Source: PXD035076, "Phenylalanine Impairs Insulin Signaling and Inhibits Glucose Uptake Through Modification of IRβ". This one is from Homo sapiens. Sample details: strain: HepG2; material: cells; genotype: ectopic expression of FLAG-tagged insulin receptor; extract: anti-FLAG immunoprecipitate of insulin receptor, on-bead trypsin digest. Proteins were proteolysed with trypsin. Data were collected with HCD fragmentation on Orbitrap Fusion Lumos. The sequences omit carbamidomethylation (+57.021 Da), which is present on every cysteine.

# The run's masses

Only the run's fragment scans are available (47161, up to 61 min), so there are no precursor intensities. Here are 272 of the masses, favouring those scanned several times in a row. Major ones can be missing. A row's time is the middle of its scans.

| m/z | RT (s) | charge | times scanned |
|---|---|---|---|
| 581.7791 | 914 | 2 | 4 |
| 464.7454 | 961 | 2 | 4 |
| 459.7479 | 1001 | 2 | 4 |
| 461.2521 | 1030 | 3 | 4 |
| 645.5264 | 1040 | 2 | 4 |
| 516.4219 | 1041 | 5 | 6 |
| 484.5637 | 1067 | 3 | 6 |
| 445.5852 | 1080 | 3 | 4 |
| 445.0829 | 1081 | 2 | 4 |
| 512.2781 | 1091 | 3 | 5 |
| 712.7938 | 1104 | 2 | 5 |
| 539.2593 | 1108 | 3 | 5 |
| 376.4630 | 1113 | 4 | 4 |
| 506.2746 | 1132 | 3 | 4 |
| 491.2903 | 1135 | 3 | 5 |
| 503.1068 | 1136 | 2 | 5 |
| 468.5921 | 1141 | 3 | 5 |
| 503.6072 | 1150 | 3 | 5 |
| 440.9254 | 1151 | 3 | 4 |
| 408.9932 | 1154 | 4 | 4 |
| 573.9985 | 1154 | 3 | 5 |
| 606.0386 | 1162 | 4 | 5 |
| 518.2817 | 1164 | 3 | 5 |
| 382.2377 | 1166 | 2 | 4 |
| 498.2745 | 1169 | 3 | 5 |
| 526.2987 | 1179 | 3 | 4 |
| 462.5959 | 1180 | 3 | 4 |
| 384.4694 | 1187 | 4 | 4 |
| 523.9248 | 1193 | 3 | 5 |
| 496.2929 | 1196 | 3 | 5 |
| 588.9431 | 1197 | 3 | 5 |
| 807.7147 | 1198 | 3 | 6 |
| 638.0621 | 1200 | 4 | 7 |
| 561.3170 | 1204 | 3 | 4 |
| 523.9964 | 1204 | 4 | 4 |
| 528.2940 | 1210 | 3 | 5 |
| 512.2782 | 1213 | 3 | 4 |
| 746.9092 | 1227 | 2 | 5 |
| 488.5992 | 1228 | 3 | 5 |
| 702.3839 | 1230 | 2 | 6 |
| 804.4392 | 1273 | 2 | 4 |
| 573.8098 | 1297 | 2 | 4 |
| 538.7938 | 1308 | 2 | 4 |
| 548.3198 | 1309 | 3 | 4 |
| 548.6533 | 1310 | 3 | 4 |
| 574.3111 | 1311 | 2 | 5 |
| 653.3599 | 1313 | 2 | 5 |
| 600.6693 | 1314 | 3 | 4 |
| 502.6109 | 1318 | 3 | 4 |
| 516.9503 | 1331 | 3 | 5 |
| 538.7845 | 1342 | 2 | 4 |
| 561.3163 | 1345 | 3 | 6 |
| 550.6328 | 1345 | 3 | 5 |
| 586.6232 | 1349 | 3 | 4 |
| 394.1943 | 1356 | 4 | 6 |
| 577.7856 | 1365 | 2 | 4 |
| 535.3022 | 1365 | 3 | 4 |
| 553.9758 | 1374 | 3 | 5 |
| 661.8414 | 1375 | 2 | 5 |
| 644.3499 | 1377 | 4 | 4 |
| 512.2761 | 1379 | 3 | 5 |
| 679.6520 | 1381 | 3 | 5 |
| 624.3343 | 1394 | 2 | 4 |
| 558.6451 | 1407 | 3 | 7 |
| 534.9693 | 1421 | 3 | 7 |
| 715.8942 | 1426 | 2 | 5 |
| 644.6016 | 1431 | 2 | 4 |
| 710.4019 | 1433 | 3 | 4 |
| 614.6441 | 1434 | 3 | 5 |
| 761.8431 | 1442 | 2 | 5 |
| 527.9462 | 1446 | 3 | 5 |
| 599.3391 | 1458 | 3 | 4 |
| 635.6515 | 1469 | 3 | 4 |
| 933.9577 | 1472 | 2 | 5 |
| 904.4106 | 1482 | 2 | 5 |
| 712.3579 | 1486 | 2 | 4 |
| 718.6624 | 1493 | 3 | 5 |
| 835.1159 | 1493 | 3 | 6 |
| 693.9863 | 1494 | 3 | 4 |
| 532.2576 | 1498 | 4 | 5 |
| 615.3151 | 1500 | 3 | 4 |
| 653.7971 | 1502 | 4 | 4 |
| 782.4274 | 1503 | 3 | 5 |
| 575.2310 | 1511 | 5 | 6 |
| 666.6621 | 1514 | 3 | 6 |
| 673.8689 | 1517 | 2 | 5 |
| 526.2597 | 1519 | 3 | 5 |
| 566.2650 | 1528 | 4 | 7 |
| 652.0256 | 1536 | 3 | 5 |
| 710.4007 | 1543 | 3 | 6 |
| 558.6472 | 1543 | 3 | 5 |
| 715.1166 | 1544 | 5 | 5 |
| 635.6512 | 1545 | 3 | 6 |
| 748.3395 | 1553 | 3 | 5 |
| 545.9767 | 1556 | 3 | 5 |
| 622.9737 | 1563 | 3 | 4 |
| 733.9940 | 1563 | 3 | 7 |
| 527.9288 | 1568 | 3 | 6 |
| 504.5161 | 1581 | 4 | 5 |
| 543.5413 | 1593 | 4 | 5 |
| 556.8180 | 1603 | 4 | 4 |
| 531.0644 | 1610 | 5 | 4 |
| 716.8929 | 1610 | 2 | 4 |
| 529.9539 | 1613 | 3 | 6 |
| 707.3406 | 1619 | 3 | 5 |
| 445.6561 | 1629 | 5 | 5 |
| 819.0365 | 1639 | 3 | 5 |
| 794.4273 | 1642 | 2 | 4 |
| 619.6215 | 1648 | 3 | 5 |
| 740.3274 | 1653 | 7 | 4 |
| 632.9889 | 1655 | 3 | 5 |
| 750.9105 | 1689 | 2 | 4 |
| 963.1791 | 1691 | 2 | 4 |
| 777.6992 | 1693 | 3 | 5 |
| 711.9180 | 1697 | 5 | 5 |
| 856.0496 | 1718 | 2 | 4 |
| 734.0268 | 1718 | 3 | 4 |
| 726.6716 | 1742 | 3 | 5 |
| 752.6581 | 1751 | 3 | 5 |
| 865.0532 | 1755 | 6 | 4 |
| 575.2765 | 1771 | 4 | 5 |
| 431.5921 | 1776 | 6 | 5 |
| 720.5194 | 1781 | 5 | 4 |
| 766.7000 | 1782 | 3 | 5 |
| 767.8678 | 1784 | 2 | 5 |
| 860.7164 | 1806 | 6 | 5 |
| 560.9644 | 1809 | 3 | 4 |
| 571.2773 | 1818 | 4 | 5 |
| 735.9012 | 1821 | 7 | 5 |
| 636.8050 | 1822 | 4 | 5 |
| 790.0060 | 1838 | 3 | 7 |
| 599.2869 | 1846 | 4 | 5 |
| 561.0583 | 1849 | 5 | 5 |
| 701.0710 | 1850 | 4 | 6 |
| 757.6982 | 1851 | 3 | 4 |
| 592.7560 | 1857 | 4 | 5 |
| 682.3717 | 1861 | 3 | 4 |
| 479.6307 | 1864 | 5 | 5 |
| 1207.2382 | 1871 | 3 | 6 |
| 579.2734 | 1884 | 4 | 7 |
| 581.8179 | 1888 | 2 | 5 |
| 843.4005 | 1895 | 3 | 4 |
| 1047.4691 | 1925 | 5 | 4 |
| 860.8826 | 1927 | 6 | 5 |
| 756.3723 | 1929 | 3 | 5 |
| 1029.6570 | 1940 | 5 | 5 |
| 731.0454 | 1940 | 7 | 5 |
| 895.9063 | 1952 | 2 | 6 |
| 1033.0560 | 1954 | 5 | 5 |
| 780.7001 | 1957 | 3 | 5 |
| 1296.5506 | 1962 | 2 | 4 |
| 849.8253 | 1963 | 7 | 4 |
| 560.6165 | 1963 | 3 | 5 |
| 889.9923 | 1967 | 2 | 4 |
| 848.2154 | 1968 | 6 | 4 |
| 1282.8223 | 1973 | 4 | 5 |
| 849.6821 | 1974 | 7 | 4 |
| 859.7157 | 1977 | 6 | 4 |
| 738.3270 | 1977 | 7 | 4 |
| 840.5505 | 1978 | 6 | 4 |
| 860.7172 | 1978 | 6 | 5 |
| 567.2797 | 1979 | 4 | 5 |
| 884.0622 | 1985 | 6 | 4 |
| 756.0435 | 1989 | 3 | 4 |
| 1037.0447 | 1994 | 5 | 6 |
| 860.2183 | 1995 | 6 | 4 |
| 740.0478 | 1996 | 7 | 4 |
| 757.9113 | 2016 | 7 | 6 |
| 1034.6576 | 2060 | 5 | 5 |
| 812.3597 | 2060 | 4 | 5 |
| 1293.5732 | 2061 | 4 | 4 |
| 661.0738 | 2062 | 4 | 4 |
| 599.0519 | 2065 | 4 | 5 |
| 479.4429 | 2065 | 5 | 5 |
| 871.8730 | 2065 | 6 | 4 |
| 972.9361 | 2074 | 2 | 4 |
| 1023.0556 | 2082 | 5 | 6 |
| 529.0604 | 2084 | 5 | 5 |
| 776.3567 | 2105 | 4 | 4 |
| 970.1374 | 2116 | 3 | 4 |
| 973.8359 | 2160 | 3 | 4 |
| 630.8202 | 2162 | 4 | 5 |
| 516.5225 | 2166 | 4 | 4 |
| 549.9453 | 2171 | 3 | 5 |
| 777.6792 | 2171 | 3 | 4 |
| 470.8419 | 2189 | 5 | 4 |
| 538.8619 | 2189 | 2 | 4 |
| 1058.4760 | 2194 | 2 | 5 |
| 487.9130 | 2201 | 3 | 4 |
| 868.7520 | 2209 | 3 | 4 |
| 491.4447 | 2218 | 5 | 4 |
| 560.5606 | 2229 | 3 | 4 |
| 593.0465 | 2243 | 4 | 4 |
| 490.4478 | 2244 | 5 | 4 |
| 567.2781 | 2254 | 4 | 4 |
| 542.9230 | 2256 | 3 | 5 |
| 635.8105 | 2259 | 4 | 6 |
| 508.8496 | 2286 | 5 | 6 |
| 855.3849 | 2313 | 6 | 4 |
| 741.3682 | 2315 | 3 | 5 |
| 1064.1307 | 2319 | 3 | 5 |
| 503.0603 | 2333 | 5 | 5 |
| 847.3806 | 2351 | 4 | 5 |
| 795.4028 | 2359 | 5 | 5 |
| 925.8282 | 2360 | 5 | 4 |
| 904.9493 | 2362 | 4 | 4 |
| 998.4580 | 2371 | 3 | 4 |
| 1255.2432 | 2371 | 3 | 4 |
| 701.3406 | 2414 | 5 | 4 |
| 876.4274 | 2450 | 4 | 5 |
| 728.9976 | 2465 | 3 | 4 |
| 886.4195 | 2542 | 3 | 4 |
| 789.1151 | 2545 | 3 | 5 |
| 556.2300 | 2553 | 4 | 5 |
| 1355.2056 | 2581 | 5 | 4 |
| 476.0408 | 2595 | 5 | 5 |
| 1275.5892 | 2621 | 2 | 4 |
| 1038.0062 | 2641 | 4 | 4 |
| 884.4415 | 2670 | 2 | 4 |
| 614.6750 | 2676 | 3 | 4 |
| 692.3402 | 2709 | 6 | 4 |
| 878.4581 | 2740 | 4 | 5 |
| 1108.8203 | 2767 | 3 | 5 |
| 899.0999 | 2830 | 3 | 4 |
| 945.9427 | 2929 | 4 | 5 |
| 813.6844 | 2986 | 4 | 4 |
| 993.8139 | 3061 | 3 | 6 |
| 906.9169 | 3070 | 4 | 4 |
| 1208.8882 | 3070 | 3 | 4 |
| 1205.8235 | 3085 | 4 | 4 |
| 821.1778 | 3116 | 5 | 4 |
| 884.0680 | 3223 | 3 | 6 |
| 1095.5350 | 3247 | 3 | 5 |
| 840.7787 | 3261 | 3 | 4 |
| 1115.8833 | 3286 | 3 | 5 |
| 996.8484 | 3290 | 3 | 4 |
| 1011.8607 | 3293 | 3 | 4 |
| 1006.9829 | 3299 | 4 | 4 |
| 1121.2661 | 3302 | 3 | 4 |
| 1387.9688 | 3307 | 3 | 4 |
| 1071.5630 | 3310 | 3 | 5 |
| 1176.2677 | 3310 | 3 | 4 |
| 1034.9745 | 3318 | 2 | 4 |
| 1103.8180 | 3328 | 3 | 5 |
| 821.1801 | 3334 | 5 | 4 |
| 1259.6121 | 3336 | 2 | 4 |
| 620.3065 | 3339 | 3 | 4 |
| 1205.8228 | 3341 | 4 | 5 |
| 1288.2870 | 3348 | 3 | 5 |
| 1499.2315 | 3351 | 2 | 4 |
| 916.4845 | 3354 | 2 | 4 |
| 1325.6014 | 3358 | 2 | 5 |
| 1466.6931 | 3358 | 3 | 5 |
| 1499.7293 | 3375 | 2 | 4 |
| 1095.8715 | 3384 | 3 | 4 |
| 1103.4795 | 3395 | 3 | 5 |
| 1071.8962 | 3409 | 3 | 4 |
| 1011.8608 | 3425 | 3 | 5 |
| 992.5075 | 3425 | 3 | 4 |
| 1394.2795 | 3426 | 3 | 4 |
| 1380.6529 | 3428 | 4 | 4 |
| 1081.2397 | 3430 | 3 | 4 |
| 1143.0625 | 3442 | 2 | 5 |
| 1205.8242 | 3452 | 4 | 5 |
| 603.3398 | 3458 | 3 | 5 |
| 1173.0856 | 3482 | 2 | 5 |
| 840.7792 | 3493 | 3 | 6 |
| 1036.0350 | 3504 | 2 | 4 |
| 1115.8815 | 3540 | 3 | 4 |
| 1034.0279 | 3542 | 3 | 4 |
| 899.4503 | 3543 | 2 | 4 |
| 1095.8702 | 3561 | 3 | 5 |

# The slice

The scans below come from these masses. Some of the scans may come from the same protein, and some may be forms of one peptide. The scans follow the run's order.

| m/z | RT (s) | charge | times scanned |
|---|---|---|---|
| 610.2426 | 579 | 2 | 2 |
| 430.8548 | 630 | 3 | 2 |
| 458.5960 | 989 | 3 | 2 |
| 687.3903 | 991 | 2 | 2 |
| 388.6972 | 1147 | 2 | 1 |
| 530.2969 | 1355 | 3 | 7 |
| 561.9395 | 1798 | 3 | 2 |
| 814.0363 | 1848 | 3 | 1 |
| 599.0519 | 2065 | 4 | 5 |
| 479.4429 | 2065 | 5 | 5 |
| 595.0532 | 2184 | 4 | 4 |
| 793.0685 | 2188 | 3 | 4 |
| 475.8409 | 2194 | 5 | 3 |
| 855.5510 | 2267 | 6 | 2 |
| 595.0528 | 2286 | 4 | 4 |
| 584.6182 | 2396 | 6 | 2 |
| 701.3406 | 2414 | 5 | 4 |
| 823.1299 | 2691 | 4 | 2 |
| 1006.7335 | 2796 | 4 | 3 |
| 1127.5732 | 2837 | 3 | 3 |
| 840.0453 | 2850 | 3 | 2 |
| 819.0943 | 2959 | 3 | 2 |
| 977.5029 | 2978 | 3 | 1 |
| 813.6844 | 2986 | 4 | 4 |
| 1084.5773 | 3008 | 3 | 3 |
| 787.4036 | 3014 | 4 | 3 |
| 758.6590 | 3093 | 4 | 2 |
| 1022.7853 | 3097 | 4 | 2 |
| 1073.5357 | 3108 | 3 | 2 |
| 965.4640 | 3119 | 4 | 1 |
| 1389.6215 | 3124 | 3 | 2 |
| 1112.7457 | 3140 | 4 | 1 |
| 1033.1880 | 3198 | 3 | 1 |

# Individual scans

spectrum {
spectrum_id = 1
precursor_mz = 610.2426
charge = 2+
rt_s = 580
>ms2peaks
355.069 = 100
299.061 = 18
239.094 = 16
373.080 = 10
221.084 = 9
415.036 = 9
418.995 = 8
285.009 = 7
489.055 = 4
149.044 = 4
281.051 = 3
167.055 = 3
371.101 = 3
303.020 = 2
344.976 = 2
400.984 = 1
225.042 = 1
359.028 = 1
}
Identified fragments: -
Peptide: HM(ox)EDYHTDR
Reliability: low, 60%
Next best: other [low, 40%]

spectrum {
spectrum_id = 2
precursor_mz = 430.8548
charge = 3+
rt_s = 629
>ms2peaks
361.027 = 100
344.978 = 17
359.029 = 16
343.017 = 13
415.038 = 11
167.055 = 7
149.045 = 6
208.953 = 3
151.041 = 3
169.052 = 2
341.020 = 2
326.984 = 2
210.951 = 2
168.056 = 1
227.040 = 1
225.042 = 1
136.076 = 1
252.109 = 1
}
Identified fragments: -
Peptide: KDQEDDEQQR
Reliability: low, 60%
Next best: other [low, 40%]

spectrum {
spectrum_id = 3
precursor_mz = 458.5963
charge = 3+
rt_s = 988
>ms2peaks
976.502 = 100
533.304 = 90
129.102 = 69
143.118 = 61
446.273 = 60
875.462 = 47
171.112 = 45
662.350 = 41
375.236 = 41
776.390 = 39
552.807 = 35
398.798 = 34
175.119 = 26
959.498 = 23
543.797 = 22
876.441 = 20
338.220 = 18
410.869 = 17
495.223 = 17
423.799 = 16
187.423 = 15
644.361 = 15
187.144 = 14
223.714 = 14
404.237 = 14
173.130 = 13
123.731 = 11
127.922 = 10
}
Identified fragments:
  175.119 y1 +R
  375.236 y3 +SL
  446.273 y4 +A
  533.304 y5 +S
  662.350 y6 +E
  776.390 y7 +N
  875.462 y8 +V
  976.502 y9 +T
  552.807 y10²⁺ +K
  171.112 b2 +VA
  543.797 b11²⁺
  143.118 a2
Peptide: VAVKTVNESASLR
Reliability: very high, 99%

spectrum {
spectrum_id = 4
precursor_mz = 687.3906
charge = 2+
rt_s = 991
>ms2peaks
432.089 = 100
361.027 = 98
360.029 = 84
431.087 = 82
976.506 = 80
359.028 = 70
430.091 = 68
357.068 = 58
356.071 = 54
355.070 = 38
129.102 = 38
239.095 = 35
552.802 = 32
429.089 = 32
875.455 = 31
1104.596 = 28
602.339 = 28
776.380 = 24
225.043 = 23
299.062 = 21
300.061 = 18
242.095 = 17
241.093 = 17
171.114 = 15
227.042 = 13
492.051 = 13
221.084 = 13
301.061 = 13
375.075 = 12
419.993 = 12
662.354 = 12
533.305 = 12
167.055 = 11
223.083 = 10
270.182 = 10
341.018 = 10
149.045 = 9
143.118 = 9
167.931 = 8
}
Same neutral mass as scan 3, in a different charge state and at about the same time. Shared peaks include scan 3's b2, y5, y6, y7, y8, y9 and y10²⁺.
Identified fragments:
  533.305 y5
  662.354 y6 +E
  776.380 y7 +N
  875.455 y8 +V
  976.506 y9 +T
  1104.596 y10 +K
  552.802 y10²⁺
  602.339 y11²⁺ +V
  171.114 b2 +VA
  270.182 b3 +V
  143.118 a2
Peptide: VAVKTVNESASLR
Reliability: very high, 99%

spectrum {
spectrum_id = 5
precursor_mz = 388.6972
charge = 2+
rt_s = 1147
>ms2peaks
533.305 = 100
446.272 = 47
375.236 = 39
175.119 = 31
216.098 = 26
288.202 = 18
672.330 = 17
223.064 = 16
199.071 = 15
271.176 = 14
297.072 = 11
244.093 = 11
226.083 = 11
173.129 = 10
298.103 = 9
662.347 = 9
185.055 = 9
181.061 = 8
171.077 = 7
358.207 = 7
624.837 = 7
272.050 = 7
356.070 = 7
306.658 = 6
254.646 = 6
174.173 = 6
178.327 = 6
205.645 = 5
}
Compared with scan 3, the neutral mass is about 597.39 Da lighter. The peaks in common include scan 3's y1, y3, y4, y5 and y6.
Identified fragments:
  175.119 y1 +R
  288.202 y2 +L
  375.236 y3 +S
  446.272 y4 +A
  533.305 y5 +S
  662.347 y6 +E
  244.093 b2 +NE
  271.176 y2-NH3
  358.207 y3-NH3
  226.083 b2-H2O
  216.098 a2
Peptide: NESASLR
Reliability: very high, 99%

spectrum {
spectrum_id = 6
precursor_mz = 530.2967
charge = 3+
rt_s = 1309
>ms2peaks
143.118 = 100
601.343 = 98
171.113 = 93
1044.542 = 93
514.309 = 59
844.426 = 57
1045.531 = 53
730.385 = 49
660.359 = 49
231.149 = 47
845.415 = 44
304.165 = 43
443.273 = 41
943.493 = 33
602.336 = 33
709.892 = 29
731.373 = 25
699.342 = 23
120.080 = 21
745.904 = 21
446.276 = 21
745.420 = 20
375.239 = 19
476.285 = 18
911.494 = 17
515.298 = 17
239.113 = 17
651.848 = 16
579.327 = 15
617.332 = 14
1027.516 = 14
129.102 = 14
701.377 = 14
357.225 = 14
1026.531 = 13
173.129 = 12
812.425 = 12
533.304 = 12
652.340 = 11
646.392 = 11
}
Identified fragments: -
Peptide: unassigned

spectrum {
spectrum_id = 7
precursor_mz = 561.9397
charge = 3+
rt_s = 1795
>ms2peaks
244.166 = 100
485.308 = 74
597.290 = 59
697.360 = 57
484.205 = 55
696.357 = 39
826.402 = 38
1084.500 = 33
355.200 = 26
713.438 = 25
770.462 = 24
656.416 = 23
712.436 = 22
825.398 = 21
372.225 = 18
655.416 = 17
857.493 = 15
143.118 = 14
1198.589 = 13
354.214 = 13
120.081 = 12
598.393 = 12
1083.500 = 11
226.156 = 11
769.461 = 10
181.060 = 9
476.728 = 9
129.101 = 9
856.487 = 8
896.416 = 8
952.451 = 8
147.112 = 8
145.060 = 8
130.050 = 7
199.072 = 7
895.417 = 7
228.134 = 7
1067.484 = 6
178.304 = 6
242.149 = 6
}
Identified fragments: -
Peptide: no confident match

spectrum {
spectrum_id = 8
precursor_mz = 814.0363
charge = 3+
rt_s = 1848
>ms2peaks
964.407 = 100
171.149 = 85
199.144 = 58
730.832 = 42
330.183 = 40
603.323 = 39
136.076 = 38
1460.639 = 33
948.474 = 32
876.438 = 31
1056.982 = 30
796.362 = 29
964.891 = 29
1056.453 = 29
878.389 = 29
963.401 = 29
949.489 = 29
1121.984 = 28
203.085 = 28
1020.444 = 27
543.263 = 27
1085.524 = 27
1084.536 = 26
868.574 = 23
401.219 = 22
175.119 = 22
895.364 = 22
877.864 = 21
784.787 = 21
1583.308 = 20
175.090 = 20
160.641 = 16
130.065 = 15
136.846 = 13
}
Identified fragments: -
Peptide: no confident match

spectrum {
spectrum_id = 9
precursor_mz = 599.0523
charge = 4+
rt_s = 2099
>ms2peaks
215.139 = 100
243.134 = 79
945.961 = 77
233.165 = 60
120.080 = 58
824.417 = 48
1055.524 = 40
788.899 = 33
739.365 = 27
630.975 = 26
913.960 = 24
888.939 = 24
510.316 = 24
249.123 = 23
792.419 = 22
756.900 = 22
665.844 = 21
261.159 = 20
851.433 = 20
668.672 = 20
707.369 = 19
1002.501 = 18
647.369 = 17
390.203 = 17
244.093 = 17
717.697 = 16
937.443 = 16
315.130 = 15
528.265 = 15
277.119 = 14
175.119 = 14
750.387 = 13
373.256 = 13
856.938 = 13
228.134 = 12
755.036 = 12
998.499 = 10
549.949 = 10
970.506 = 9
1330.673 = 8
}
Identified fragments:
  175.119 y1 +R
  373.256 y3 +VV
  510.316 y4 +H
  647.369 y5 +H
  1055.524 y8 +FTC
  528.265 y8²⁺
  243.134 b2 +IE
  390.203 b3 +F
  739.365 b19³⁺
  215.139 a2
  315.130 int(NEA)
  120.080 imm. F
Peptide: IEFLNEASVM(ox)KGFTCHHVVR with an M+3 precursor
Reliability: high, 90%

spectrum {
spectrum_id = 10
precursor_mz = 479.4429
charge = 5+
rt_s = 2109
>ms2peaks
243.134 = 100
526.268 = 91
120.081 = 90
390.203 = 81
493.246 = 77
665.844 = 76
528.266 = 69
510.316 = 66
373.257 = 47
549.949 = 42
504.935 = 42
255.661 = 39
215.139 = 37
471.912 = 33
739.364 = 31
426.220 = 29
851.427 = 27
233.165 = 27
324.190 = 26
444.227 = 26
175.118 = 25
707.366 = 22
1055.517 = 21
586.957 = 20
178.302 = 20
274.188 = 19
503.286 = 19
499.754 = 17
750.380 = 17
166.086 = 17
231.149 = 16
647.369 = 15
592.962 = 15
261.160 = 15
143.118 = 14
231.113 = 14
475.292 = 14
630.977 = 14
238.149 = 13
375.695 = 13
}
Identified fragments:
  175.118 y1 +R
  274.188 y2 +V
  373.257 y3 +V
  510.316 y4 +H
  255.661 y4²⁺
  647.369 y5 +H
  324.190 y5²⁺
  1055.517 y8 +FTC
  528.266 y8²⁺
  243.134 b2 +IE
  390.203 b3 +F
  503.286 b4 +L
  739.364 b19³⁺
  215.139 a2
  475.292 a4
  233.165 int(FL-CO)
  261.160 int(FL)
  120.081 imm. F
Peptide: IEFLNEASVM(ox)KGFTCHHVVR with an M+3 precursor
Reliability: high, 90%

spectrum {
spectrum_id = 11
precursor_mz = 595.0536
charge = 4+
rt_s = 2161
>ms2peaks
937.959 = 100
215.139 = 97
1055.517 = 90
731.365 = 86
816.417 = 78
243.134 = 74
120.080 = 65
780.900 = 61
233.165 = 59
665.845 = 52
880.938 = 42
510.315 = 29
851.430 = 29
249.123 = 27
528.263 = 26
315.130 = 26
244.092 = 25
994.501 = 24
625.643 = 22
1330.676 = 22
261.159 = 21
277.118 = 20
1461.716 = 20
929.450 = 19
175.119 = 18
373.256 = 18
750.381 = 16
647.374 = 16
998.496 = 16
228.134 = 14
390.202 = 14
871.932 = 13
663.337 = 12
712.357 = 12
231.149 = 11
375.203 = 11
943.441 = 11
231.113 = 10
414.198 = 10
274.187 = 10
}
Identified fragments:
  175.119 y1 +R
  274.187 y2 +V
  373.256 y3 +V
  510.315 y4 +H
  647.374 y5 +H
  1055.517 y8 +FTC
  528.263 y8²⁺
  243.134 b2 +IE
  390.202 b3 +F
  215.139 a2
  315.130 int(NEA)
  375.203 int(FLN)
  120.080 imm. F
Peptide: IEFLNEASVMKGFTCHHVVR with an M+3 precursor
Reliability: high, 90%

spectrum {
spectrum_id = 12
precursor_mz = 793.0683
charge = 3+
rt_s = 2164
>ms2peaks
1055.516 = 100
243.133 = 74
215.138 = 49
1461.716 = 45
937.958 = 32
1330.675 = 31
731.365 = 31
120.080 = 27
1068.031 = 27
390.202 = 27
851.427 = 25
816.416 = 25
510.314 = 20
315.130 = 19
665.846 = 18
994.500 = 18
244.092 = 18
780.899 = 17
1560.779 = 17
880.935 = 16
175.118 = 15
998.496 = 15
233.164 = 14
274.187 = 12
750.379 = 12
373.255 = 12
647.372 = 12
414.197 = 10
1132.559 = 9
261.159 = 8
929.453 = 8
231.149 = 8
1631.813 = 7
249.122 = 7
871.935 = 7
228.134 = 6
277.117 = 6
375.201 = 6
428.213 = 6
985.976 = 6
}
Identified fragments:
  175.118 y1 +R
  274.187 y2 +V
  373.255 y3 +V
  510.314 y4 +H
  647.372 y5 +H
  1055.516 y8 +FTC
  243.133 b2 +IE
  390.202 b3 +F
  215.138 a2
  228.134 int(LN)
  233.164 int(FL-CO)
  244.092 int(NE)
  249.122 int(FT)
  261.159 int(FL)
  277.117 int(EF)
  315.130 int(NEA)
  375.201 int(FLN)
  428.213 int(LNEA)
  120.080 imm. F
Peptide: IEFLNEASVMKGFTCHHVVR with an M+3 precursor
Reliability: high, 90%

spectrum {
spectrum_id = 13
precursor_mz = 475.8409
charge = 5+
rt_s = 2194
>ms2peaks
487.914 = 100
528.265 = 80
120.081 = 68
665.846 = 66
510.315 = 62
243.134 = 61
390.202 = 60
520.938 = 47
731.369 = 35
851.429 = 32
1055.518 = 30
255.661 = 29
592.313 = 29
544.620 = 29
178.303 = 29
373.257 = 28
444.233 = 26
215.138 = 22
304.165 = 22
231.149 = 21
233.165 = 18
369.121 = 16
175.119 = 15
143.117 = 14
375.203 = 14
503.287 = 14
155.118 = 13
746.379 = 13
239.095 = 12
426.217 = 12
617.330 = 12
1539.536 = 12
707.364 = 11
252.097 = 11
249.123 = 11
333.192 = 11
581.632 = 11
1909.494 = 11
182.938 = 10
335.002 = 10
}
Identified fragments:
  175.119 y1 +R
  373.257 y3 +VV
  510.315 y4 +H
  255.661 y4²⁺
  1055.518 y8
  528.265 y8²⁺
  243.134 b2 +IE
  390.202 b3 +F
  503.287 b4 +L
  617.330 b5 +N
  746.379 b6 +E
  215.138 a2
  249.123 int(FT)
  333.192 int(KGF)
  375.203 int(FLN)
  120.081 imm. F
Peptide: IEFLNEASVMKGFTCHHVVR with an M+1 precursor
Reliability: high, 85%
Next best: other [very low, 15%]

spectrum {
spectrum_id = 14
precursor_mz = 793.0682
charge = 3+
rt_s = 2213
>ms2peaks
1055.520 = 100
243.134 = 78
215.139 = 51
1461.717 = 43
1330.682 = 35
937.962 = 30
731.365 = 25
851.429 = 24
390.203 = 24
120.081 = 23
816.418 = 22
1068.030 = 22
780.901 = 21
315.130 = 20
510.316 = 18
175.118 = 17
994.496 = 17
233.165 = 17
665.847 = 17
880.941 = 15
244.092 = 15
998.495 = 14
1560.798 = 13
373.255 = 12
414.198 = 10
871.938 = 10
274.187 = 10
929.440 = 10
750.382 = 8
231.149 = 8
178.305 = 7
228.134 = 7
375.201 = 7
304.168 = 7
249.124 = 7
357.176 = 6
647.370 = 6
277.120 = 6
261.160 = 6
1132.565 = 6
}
Identified fragments:
  175.118 y1 +R
  274.187 y2 +V
  373.255 y3 +V
  510.316 y4 +H
  647.370 y5 +H
  1055.520 y8 +FTC
  243.134 b2 +IE
  390.203 b3 +F
  215.139 a2
  228.134 int(LN)
  233.165 int(FL-CO)
  244.092 int(NE)
  249.124 int(FT)
  261.160 int(FL)
  277.120 int(EF)
  315.130 int(NEA)
  357.176 int(LNE)
  375.201 int(FLN)
  120.081 imm. F
Peptide: IEFLNEASVMKGFTCHHVVR with an M+3 precursor
Reliability: high, 90%

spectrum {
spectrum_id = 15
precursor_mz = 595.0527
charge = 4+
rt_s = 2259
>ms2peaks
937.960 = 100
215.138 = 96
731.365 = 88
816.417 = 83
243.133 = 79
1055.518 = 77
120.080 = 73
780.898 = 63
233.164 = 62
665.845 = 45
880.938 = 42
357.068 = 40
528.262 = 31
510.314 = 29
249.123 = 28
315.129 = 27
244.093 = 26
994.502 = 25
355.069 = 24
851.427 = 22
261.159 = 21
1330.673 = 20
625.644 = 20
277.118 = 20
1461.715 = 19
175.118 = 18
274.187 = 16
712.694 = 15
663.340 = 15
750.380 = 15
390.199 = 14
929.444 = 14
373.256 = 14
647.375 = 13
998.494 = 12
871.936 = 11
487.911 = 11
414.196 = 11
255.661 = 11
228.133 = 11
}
Identified fragments:
  175.118 y1 +R
  274.187 y2 +V
  373.256 y3 +V
  510.314 y4 +H
  255.661 y4²⁺
  647.375 y5 +H
  1055.518 y8 +FTC
  528.262 y8²⁺
  243.133 b2 +IE
  390.199 b3 +F
  215.138 a2
  315.129 int(NEA)
  120.080 imm. F
Peptide: IEFLNEASVMKGFTCHHVVR with an M+3 precursor
Reliability: high, 90%

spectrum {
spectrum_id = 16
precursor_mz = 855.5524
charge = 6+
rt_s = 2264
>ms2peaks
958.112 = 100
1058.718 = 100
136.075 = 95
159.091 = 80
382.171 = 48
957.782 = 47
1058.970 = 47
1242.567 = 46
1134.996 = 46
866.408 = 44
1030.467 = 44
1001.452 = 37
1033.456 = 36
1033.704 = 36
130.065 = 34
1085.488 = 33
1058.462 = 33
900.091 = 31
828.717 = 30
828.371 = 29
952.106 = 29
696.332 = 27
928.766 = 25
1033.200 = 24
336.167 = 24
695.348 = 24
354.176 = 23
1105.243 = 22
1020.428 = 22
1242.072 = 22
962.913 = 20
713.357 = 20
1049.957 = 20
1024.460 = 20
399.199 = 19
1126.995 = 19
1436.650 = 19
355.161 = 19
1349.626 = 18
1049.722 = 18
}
Identified fragments: -
Peptide: no peptide assigned

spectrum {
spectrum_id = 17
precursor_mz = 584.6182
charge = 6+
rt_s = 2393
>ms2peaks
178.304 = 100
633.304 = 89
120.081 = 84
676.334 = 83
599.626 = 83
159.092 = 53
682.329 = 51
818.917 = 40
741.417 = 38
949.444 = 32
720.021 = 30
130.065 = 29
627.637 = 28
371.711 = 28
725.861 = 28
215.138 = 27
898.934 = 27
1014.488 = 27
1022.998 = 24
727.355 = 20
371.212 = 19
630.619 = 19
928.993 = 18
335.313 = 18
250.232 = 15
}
Identified fragments:
  676.334 y11²⁺
  725.861 y12²⁺ +V
  818.917 y14²⁺ +SV
  898.934 y15²⁺ +C
  599.626 y15³⁺
  949.444 y16²⁺ +T
  633.304 y16³⁺
  1022.998 y17²⁺ +F
  682.329 y17³⁺
  720.021 y18³⁺ +I
  215.138 b2 +LT
  1014.488 y17-NH3²⁺
  120.081 imm. F
  159.092 imm. W
Peptide: LTVDTDSWLQGEIFTCSVVHEALHNHHTQK
Reliability: high, 90%

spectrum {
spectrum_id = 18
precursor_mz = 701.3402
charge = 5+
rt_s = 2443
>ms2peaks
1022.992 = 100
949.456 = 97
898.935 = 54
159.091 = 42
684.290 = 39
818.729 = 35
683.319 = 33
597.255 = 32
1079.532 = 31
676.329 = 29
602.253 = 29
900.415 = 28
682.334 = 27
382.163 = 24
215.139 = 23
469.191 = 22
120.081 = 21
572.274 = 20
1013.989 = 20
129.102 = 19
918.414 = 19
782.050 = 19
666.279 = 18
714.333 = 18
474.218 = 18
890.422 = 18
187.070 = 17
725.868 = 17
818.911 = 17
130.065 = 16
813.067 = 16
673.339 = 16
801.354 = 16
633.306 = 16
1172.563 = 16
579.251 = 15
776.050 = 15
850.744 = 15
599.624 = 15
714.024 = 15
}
Same neutral mass as scan 17, in a different charge state. Recurring here: that scan's y12²⁺, y14²⁺, y15²⁺, y15³⁺, y16²⁺, y16³⁺, y17²⁺ and y17³⁺.
Identified fragments:
  676.329 y11²⁺
  725.868 y12²⁺ +V
  818.911 y14²⁺ +SV
  898.935 y15²⁺ +C
  599.624 y15³⁺
  949.456 y16²⁺ +T
  633.306 y16³⁺
  1022.992 y17²⁺ +F
  682.334 y17³⁺
  1079.532 y18²⁺ +I
  1172.563 y20²⁺ +GE
  782.050 y20³⁺
  215.139 b2 +LT
  918.414 b8
  129.102 y1-H2O
  890.422 y15-NH3²⁺
  1013.989 y17-H2O²⁺
  714.333 b7-H2O
  900.415 b8-H2O
  187.070 int(GE)
  120.081 imm. F
  159.091 imm. W
Peptide: LTVDTDSWLQGEIFTCSVVHEALHNHHTQK
Reliability: high, 90%

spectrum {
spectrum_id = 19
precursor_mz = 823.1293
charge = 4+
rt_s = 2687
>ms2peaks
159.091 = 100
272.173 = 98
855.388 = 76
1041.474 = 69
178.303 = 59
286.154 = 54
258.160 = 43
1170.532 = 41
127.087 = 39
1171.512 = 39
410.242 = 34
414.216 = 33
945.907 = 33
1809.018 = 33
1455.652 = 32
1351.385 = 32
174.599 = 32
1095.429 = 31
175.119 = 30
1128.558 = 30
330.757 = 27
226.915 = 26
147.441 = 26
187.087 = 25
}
Identified fragments:
  175.119 y1 +R
  272.173 y2 +P
  855.388 y6
  1041.474 y7 +W
  1170.532 y8 +E
  1455.652 y11 +GDL
  286.154 b2 +VW
  414.216 b3 +Q
  258.160 a2
  159.091 imm. W
Peptide: VWQVDTKEEVWSFEAGDLEWMEWHPR
Reliability: high, 90%

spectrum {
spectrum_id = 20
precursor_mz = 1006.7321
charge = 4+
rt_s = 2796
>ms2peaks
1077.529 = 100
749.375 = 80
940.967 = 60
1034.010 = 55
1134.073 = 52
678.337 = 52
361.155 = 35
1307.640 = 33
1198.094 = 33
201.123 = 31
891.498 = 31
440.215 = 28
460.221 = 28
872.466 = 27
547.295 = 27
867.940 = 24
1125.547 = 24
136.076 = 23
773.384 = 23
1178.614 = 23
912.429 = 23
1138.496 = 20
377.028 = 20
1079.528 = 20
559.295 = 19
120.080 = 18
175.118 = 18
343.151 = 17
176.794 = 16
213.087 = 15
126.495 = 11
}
Identified fragments:
  175.118 y1 +R
  1079.528 y9
  1178.614 y10 +V
  1307.640 y11 +E
  940.967 y16²⁺
  1034.010 y17²⁺ +W
  1077.529 y18²⁺ +S
  1134.073 y19²⁺ +I
  1198.094 y20²⁺ +Q
  201.123 b2 +VT
  361.155 b3 +C
  460.221 b4 +V
  559.295 b5 +V
  773.384 b7 +VD
  872.466 b8 +V
  1125.547 y19-NH3²⁺
  213.087 int(DP)
  440.215 int(PDVQ)
  120.080 imm. F
Peptide: VTCVVVDVSEDDPDVQISWFVNNVEVHTAQTQTHR
Reliability: high, 90%

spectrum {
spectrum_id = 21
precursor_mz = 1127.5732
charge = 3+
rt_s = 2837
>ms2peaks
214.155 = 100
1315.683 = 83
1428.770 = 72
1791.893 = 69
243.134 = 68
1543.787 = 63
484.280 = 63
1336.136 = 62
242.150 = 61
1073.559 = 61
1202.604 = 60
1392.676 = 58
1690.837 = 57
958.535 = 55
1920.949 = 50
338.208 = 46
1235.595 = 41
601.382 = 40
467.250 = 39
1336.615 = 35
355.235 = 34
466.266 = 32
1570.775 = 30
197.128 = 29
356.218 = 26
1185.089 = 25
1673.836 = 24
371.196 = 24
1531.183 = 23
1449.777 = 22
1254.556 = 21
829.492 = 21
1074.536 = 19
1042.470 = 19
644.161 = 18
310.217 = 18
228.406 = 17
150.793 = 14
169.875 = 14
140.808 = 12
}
Identified fragments:
  601.382 y5
  829.492 y7 +EV
  958.535 y8 +E
  1073.559 y9 +D
  1202.604 y10 +E
  1315.683 y11 +L
  1428.770 y12 +I
  1543.787 y13 +D
  1791.893 y15 +TF
  1920.949 y16 +E
  1185.089 y20²⁺
  1235.595 y21²⁺ +T
  1336.136 y23²⁺ +NS
  1392.676 y24²⁺ +L
  242.150 b2 +QI
  355.235 b3 +L
  484.280 b4 +E
  1690.837 b15
  338.208 b3-NH3
  466.266 b4-H2O
  467.250 b4-NH3
  1673.836 b15-NH3
  214.155 a2
  243.134 int(LE)
  356.218 int(ILE)
Peptide: QILEILNSTGVEYETFDILEDEEVRQGLK
Reliability: very high, 99%

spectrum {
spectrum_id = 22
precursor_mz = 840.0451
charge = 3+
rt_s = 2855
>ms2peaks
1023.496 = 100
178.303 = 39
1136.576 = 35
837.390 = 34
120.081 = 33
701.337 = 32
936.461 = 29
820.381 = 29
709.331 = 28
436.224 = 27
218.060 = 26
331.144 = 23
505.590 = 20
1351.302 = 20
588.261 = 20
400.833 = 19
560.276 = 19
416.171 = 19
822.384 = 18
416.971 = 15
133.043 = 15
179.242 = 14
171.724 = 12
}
Identified fragments:
  436.224 y4
  709.331 y6 +CL
  837.390 y7 +Q
  936.461 y8 +V
  1023.496 y9 +S
  1136.576 y10 +L
  218.060 b2 +CG
  331.144 b3 +I
  588.261 b5 +WA
  701.337 b6 +L
  820.381 y7-NH3
  560.276 y10-NH3²⁺
  133.043 a1
  120.081 imm. F
Peptide: CGIWALFGSDDCLSVQCLSAMK
Reliability: high, 90%

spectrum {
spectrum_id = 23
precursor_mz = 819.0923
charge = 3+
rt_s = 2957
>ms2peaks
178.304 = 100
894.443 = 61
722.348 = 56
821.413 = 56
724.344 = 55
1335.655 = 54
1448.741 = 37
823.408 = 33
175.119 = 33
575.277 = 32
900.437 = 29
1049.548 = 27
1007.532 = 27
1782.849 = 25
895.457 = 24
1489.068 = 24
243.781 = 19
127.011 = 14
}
Identified fragments:
  175.119 y1 +R
  575.277 y5
  722.348 y6 +F
  821.413 y7 +V
  1335.655 y12
  1448.741 y13 +I
  724.344 b7
  823.408 b8 +V
  894.443 b9 +A
  1007.532 b10 +I
Peptide: GHMLADVVAIIGTQDIVFGEVDR
Reliability: high, 90%

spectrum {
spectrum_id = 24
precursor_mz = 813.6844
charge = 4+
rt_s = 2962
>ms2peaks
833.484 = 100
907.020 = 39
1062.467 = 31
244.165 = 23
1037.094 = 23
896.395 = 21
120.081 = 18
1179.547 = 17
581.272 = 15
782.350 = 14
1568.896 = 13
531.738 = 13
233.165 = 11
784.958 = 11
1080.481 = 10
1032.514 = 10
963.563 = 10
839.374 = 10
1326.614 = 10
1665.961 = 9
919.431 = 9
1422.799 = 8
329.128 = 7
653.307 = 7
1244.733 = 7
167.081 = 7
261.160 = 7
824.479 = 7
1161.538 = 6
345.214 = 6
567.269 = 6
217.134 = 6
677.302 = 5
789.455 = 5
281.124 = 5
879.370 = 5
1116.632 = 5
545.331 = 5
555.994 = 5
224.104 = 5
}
Identified fragments:
  244.165 y2 +PK
  345.214 y3 +T
  545.331 y5 +SL
  789.455 y7 +MI
  1116.632 y10 +DVL
  1244.733 y11 +K
  1568.896 y14 +PNI
  784.958 y14²⁺
  1665.961 y15 +P
  833.484 y15²⁺
  555.994 y15³⁺
  907.020 y16²⁺ +F
  963.563 y17²⁺ +I
  1037.094 y18²⁺ +F
  329.128 b3 +CPA
  653.307 b6 +PNL
  782.350 b7 +E
  839.374 b8 +G
  896.395 b9 +G
  1080.481 b11 +PS
  1179.547 b12 +V
  1326.614 b13 +F
  824.479 y15-H2O²⁺
  879.370 b9-NH3
  1062.467 b11-H2O
  1161.538 b12-H2O
  233.165 int(FI-CO)
  261.160 int(FI)
  120.081 imm. F
Peptide: CPAPNLEGGPSVFIFPPNIKDVLMISLTPK
Reliability: high, 95%

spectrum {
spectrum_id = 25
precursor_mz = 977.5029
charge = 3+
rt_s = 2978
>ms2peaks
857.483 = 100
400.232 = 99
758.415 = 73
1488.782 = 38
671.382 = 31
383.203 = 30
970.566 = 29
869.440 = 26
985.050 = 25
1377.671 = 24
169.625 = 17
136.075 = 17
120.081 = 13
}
Identified fragments:
  400.232 y3 +PQR
  671.382 y6 +GTL
  758.415 y7 +S
  857.483 y8 +V
  970.566 y9 +I
  383.203 y3-NH3
Peptide: WGAIGDVGILVETMSTNDTIVSGTLPQR
Reliability: high, 90%

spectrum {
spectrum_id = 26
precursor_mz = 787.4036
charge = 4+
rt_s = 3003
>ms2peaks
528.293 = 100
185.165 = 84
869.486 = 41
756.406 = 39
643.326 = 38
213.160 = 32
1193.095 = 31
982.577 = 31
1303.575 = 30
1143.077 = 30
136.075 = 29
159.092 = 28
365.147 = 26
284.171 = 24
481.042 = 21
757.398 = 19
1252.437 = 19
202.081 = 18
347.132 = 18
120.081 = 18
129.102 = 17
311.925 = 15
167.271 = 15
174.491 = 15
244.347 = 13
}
Identified fragments:
  284.171 y2 +HK
  528.293 y4 +PF
  643.326 y5 +D
  756.406 y6 +I
  869.486 y7 +L
  982.577 y8 +I
  1143.077 y19²⁺
  213.160 b2 +VL
  129.102 y1-H2O
  185.165 a2
  202.081 int(NS)
  365.147 int(NSY)
  120.081 imm. F
  136.075 imm. Y
  159.092 imm. W
Peptide: VLNSYWVGEDSTYKFFEVILIDPFHK
Reliability: high, 90%

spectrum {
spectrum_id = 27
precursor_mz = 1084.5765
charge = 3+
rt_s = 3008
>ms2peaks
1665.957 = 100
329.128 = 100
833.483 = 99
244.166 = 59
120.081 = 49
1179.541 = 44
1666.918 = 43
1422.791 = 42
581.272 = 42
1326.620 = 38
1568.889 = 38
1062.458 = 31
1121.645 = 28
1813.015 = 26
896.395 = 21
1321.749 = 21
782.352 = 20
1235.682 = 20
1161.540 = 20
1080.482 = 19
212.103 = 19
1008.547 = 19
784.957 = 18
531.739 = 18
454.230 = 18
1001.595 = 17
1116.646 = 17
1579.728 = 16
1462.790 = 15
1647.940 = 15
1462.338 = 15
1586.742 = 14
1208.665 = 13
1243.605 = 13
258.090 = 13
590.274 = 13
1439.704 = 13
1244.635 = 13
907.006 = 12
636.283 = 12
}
Same neutral mass as scan 24, in a different charge state. Recurring here: scan 24's b13, y2, y10, y14, y14²⁺, y15, y15²⁺ and y16²⁺.
Identified fragments:
  244.166 y2 +PK
  1001.595 y9
  1116.646 y10 +D
  1568.889 y14
  784.957 y14²⁺
  1665.957 y15 +P
  833.483 y15²⁺
  1813.015 y16 +F
  907.006 y16²⁺
  1235.682 y23²⁺
  258.090 b2 +CP
  329.128 b3 +A
  782.352 b7
  896.395 b9 +GG
  1080.482 b11 +PS
  1179.541 b12 +V
  1326.620 b13 +F
  1439.704 b14 +I
  1586.742 b15 +F
  1647.940 y15-H2O
  1121.645 y20-NH3²⁺
  636.283 b6-NH3
  1062.458 b11-H2O
  1161.540 b12-H2O
  212.103 int(PN)
  454.230 int(PNLE)
  120.081 imm. F
Peptide: CPAPNLEGGPSVFIFPPNIKDVLMISLTPK
Reliability: low, 60%
Next best: PCAPNLEGGPSVFIFPPNIKDVLMISLTPK [very low, 30%]

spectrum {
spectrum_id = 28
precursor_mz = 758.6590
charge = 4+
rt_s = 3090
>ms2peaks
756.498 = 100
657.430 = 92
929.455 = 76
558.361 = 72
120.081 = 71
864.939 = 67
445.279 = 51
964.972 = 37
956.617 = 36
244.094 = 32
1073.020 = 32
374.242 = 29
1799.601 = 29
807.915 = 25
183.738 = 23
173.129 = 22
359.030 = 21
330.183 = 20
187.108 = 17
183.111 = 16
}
Identified fragments:
  374.242 y3 +NIK
  445.279 y4 +A
  558.361 y5 +L
  657.430 y6 +V
  756.498 y7 +V
  956.617 y9 +SL
  807.915 b14²⁺
  864.939 b15²⁺ +N
  929.455 b16²⁺ +E
  964.972 b17²⁺ +A
  1073.020 b19-H2O²⁺
  187.108 a2
  244.094 int(NE)
  120.081 imm. F
Peptide: DVGLKKEDIAMWEVNEAFSLVVLANIK
Reliability: high, 90%

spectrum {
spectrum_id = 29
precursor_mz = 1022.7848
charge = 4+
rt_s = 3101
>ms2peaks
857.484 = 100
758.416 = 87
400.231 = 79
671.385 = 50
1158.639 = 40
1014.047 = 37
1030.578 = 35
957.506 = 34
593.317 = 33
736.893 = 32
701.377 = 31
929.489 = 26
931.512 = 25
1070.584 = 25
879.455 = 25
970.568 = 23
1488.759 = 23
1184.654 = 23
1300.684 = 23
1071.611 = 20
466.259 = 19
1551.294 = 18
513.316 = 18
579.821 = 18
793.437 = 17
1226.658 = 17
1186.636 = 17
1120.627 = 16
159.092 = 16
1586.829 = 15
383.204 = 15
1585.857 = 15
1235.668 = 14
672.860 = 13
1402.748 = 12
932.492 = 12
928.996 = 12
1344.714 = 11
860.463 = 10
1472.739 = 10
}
Relative to scan 25, this peptide measures about 1157.62 Da heavier. Shared peaks include that scan's y3, y6, y7, y8 and y9.
Identified fragments:
  400.231 y3 +PQR
  513.316 y4 +L
  671.385 y6 +GT
  758.416 y7 +S
  857.484 y8 +V
  970.568 y9 +I
  1071.611 y10 +T
  1186.636 y11 +D
  1300.684 y12 +N
  1488.759 y14 +ST
  593.317 b5
  860.463 b8 +PGL
  931.512 b9 +A
  466.259 b9²⁺
  1030.578 b10 +V
  1158.639 b11 +Q
  579.821 b11²⁺
  1344.714 b12 +W
  672.860 b12²⁺
  701.377 b13²⁺ +G
  736.893 b14²⁺ +A
  1585.857 b15 +I
  793.437 b15²⁺
  879.455 b17²⁺ +GD
  928.996 b18²⁺ +V
  957.506 b19²⁺ +G
  1014.047 b20²⁺ +I
  1070.584 b21²⁺ +L
  1184.654 b23²⁺ +VE
  383.204 y3-NH3
  1226.658 b24-NH3²⁺
  1551.294 b30-NH3²⁺
  159.092 imm. W
Peptide: RHEGLPGLAVQWGAIGDVGILVETMSTNDTIVSGTLPQR
Reliability: very high, 99%

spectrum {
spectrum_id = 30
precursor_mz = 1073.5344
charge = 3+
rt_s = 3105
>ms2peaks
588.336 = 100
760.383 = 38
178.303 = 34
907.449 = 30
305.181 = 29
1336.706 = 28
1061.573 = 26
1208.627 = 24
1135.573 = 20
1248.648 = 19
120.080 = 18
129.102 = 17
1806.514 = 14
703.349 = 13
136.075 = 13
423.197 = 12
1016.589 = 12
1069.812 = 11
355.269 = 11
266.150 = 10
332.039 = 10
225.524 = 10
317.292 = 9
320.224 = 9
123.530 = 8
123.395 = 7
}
Identified fragments:
  305.181 y3 +TGK
  588.336 y6 +PSV
  703.349 y7 +D
  760.383 y8 +G
  907.449 y9 +F
  1135.573 y11 +DL
  1248.648 y12 +L
  355.269 b3 +KIL
  1061.573 b9
  1208.627 b10 +F
  1336.706 b11 +Q
  129.102 y1-H2O
  120.080 imm. F
  136.075 imm. Y
Peptide: KILLEMGEFFQIQDDYLDLFGDPSVTGK
Reliability: high, 90%

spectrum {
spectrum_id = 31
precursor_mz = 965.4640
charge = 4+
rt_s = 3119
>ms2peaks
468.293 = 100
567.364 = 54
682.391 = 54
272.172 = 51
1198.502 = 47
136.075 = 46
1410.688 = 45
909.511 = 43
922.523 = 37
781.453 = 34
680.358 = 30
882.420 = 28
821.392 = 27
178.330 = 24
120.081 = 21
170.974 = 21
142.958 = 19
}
Identified fragments:
  272.172 y2 +PR
  468.293 y4 +PV
  567.364 y5 +V
  682.391 y6 +D
  781.453 y7 +V
  909.511 y8 +Q
  882.420 b8
  1198.502 b12
  1410.688 b14 +LV
  120.081 imm. F
Peptide: LLCSGHDVSDGGLVTCLLEMAFAGN(deam)CGLQVDVPVPR with an M+1 precursor
Reliability: low, 60%
Next best: LLCSGHDVSDGGLVTCLLEMAFAGNCGLQVDVPVPR with an M+2 precursor [very low, 25%]

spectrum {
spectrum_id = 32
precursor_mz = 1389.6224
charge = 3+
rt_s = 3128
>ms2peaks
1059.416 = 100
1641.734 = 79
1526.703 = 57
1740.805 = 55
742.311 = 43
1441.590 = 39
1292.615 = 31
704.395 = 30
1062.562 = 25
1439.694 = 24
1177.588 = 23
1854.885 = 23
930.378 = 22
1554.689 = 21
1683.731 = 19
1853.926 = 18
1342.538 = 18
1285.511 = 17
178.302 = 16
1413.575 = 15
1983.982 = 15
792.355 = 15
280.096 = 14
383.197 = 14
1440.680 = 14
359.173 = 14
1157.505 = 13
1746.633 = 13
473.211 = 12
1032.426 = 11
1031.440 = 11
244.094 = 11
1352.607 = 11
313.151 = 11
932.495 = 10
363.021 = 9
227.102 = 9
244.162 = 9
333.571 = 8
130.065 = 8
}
Identified fragments:
  704.395 y6
  1062.562 y9 +MNL
  1177.588 y10 +D
  1292.615 y11 +D
  1439.694 y12 +F
  1526.703 y13 +S
  1641.734 y14 +D
  1740.805 y15 +V
  359.173 b3 +SRD
  473.211 b4 +N
  742.311 b7 +GPD
  930.378 b9 +GM
  1059.416 b10 +E
  1285.511 b12 +PE
  1342.538 b13 +G
  1441.590 b14 +V
  1554.689 b15 +I
  1683.731 b16 +E
  1157.505 b21²⁺
  227.102 int(EP)
  244.094 int(NE)
Peptide: SRDNGPDGMEPEGVIESNWNEIVDSFDDMNLSESLLR
Reliability: very high, 99%

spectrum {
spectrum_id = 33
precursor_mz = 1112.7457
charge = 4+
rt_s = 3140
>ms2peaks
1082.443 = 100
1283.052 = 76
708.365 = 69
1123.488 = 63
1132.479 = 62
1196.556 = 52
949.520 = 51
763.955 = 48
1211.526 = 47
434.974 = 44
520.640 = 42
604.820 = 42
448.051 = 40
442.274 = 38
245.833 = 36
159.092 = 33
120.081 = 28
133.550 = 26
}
Identified fragments:
  708.365 y6
  949.520 y9 +GAI
  1196.556 y11 +CS
  1132.479 b21²⁺
  1283.052 b23²⁺ +WD
  1123.488 b21-H2O²⁺
  120.081 imm. F
  159.092 imm. W
Peptide: EEGSN(deam)GDREMADAFHLAGFEVWDVTMQDLCSGAIGLDTFR
Reliability: low, 40%
Next best: EEGSNGDREMADAFHLAGFEVWDVTMQDLCSGAIGLDTFR with an M+1 precursor [very low, 15%]; other [low, 45%]

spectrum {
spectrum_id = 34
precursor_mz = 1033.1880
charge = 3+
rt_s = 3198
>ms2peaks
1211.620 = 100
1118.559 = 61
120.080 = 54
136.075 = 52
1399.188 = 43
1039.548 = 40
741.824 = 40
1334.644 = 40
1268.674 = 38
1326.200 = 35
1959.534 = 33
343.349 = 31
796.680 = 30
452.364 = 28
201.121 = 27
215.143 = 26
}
Identified fragments:
  1039.548 y18²⁺
  1118.559 y20²⁺ +AS
  1211.620 y22²⁺ +SV
  1399.188 y25²⁺ +FDI
  120.080 imm. F
Peptide: TAQFDISVASEIMAVLALTTSLEDMRER
Reliability: low, 60%
Next best: other [low, 40%]

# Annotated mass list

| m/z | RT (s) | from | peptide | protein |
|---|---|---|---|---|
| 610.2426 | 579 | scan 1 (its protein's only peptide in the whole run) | HM(ox)EDYHTDR (uncertain) | ARHGEF7, if the peptide is right (rests on one peptide) |
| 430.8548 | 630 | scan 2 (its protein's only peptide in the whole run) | KDQEDDEQQR (uncertain) | RABEP1, if the peptide is right (rests on one peptide) |
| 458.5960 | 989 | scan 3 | VAVKTVNESASLR | INSR |
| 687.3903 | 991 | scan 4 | VAVKTVNESASLR | INSR |
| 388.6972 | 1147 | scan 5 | NESASLR | INSR |
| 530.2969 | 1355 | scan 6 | unknown | - |
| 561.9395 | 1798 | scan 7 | unknown | - |
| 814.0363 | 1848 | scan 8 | unknown | - |
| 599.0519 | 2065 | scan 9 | IEFLNEASVM(ox)KGFTCHHVVR with an M+3 precursor | INSR |
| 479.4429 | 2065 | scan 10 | IEFLNEASVM(ox)KGFTCHHVVR with an M+3 precursor | INSR |
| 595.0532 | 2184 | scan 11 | IEFLNEASVMKGFTCHHVVR with an M+3 precursor | INSR |
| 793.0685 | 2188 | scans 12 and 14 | IEFLNEASVMKGFTCHHVVR with an M+3 precursor | INSR |
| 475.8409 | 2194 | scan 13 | IEFLNEASVMKGFTCHHVVR with an M+1 precursor | INSR |
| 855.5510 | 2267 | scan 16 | unknown | - |
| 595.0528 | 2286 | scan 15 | IEFLNEASVMKGFTCHHVVR with an M+3 precursor | INSR |
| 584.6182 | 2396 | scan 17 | LTVDTDSWLQGEIFTCSVVHEALHNHHTQK | - |
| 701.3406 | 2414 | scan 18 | LTVDTDSWLQGEIFTCSVVHEALHNHHTQK | - |
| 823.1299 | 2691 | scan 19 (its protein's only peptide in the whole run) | VWQVDTKEEVWSFEAGDLEWMEWHPR | AAMP (rests on one peptide) |
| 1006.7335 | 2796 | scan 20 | VTCVVVDVSEDDPDVQISWFVNNVEVHTAQTQTHR | - |
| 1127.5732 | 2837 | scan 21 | QILEILNSTGVEYETFDILEDEEVRQGLK | GLRX3 |
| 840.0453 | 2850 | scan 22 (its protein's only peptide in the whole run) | CGIWALFGSDDCLSVQCLSAMK | ASNS (rests on one peptide) |
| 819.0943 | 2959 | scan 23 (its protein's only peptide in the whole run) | GHMLADVVAIIGTQDIVFGEVDR | NDUFS2 (rests on one peptide) |
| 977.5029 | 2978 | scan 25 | WGAIGDVGILVETMSTNDTIVSGTLPQR | FASN |
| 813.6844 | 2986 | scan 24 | CPAPNLEGGPSVFIFPPNIKDVLMISLTPK | - |
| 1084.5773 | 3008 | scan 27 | CPAPNLEGGPSVFIFPPNIKDVLMISLTPK (uncertain) | - |
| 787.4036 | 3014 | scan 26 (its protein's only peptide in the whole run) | VLNSYWVGEDSTYKFFEVILIDPFHK | RPL15 (rests on one peptide) |
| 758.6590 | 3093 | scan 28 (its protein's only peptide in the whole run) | DVGLKKEDIAMWEVNEAFSLVVLANIK | ACAT1 (rests on one peptide) |
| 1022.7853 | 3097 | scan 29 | RHEGLPGLAVQWGAIGDVGILVETMSTNDTIVSGTLPQR | FASN |
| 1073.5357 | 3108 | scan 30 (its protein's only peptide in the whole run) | KILLEMGEFFQIQDDYLDLFGDPSVTGK | FDPS (rests on one peptide) |
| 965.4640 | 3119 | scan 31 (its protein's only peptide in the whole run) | LLCSGHDVSDGGLVTCLLEMAFAGN(deam)CGLQVDVPVPR with an M+1 precursor (uncertain) | PFAS (rests on one peptide) |
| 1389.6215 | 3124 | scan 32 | SRDNGPDGMEPEGVIESNWNEIVDSFDDMNLSESLLR | EIF4A1 |
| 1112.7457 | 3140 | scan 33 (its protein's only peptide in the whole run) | EEGSN(deam)GDREMADAFHLAGFEVWDVTMQDLCSGAIGLDTFR (only a guess) | PFAS, if the peptide is right (rests on one peptide) |
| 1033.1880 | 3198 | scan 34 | TAQFDISVASEIMAVLALTTSLEDMRER (uncertain) | MTHFD1, if the peptide is right |

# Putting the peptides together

- Scans 3, 4, 5, 9, 10, 11, 12, 13, 14 and 15: 3 peptides of Insulin receptor (INSR, P06213). These scans cover residues 1054-1066 and 1069-1088 of its 1382 residues.
- Scans 25 and 29: 2 peptides of Fatty acid synthase (FASN, P49327). These scans cover residues 2049-2087 of its 2511 residues.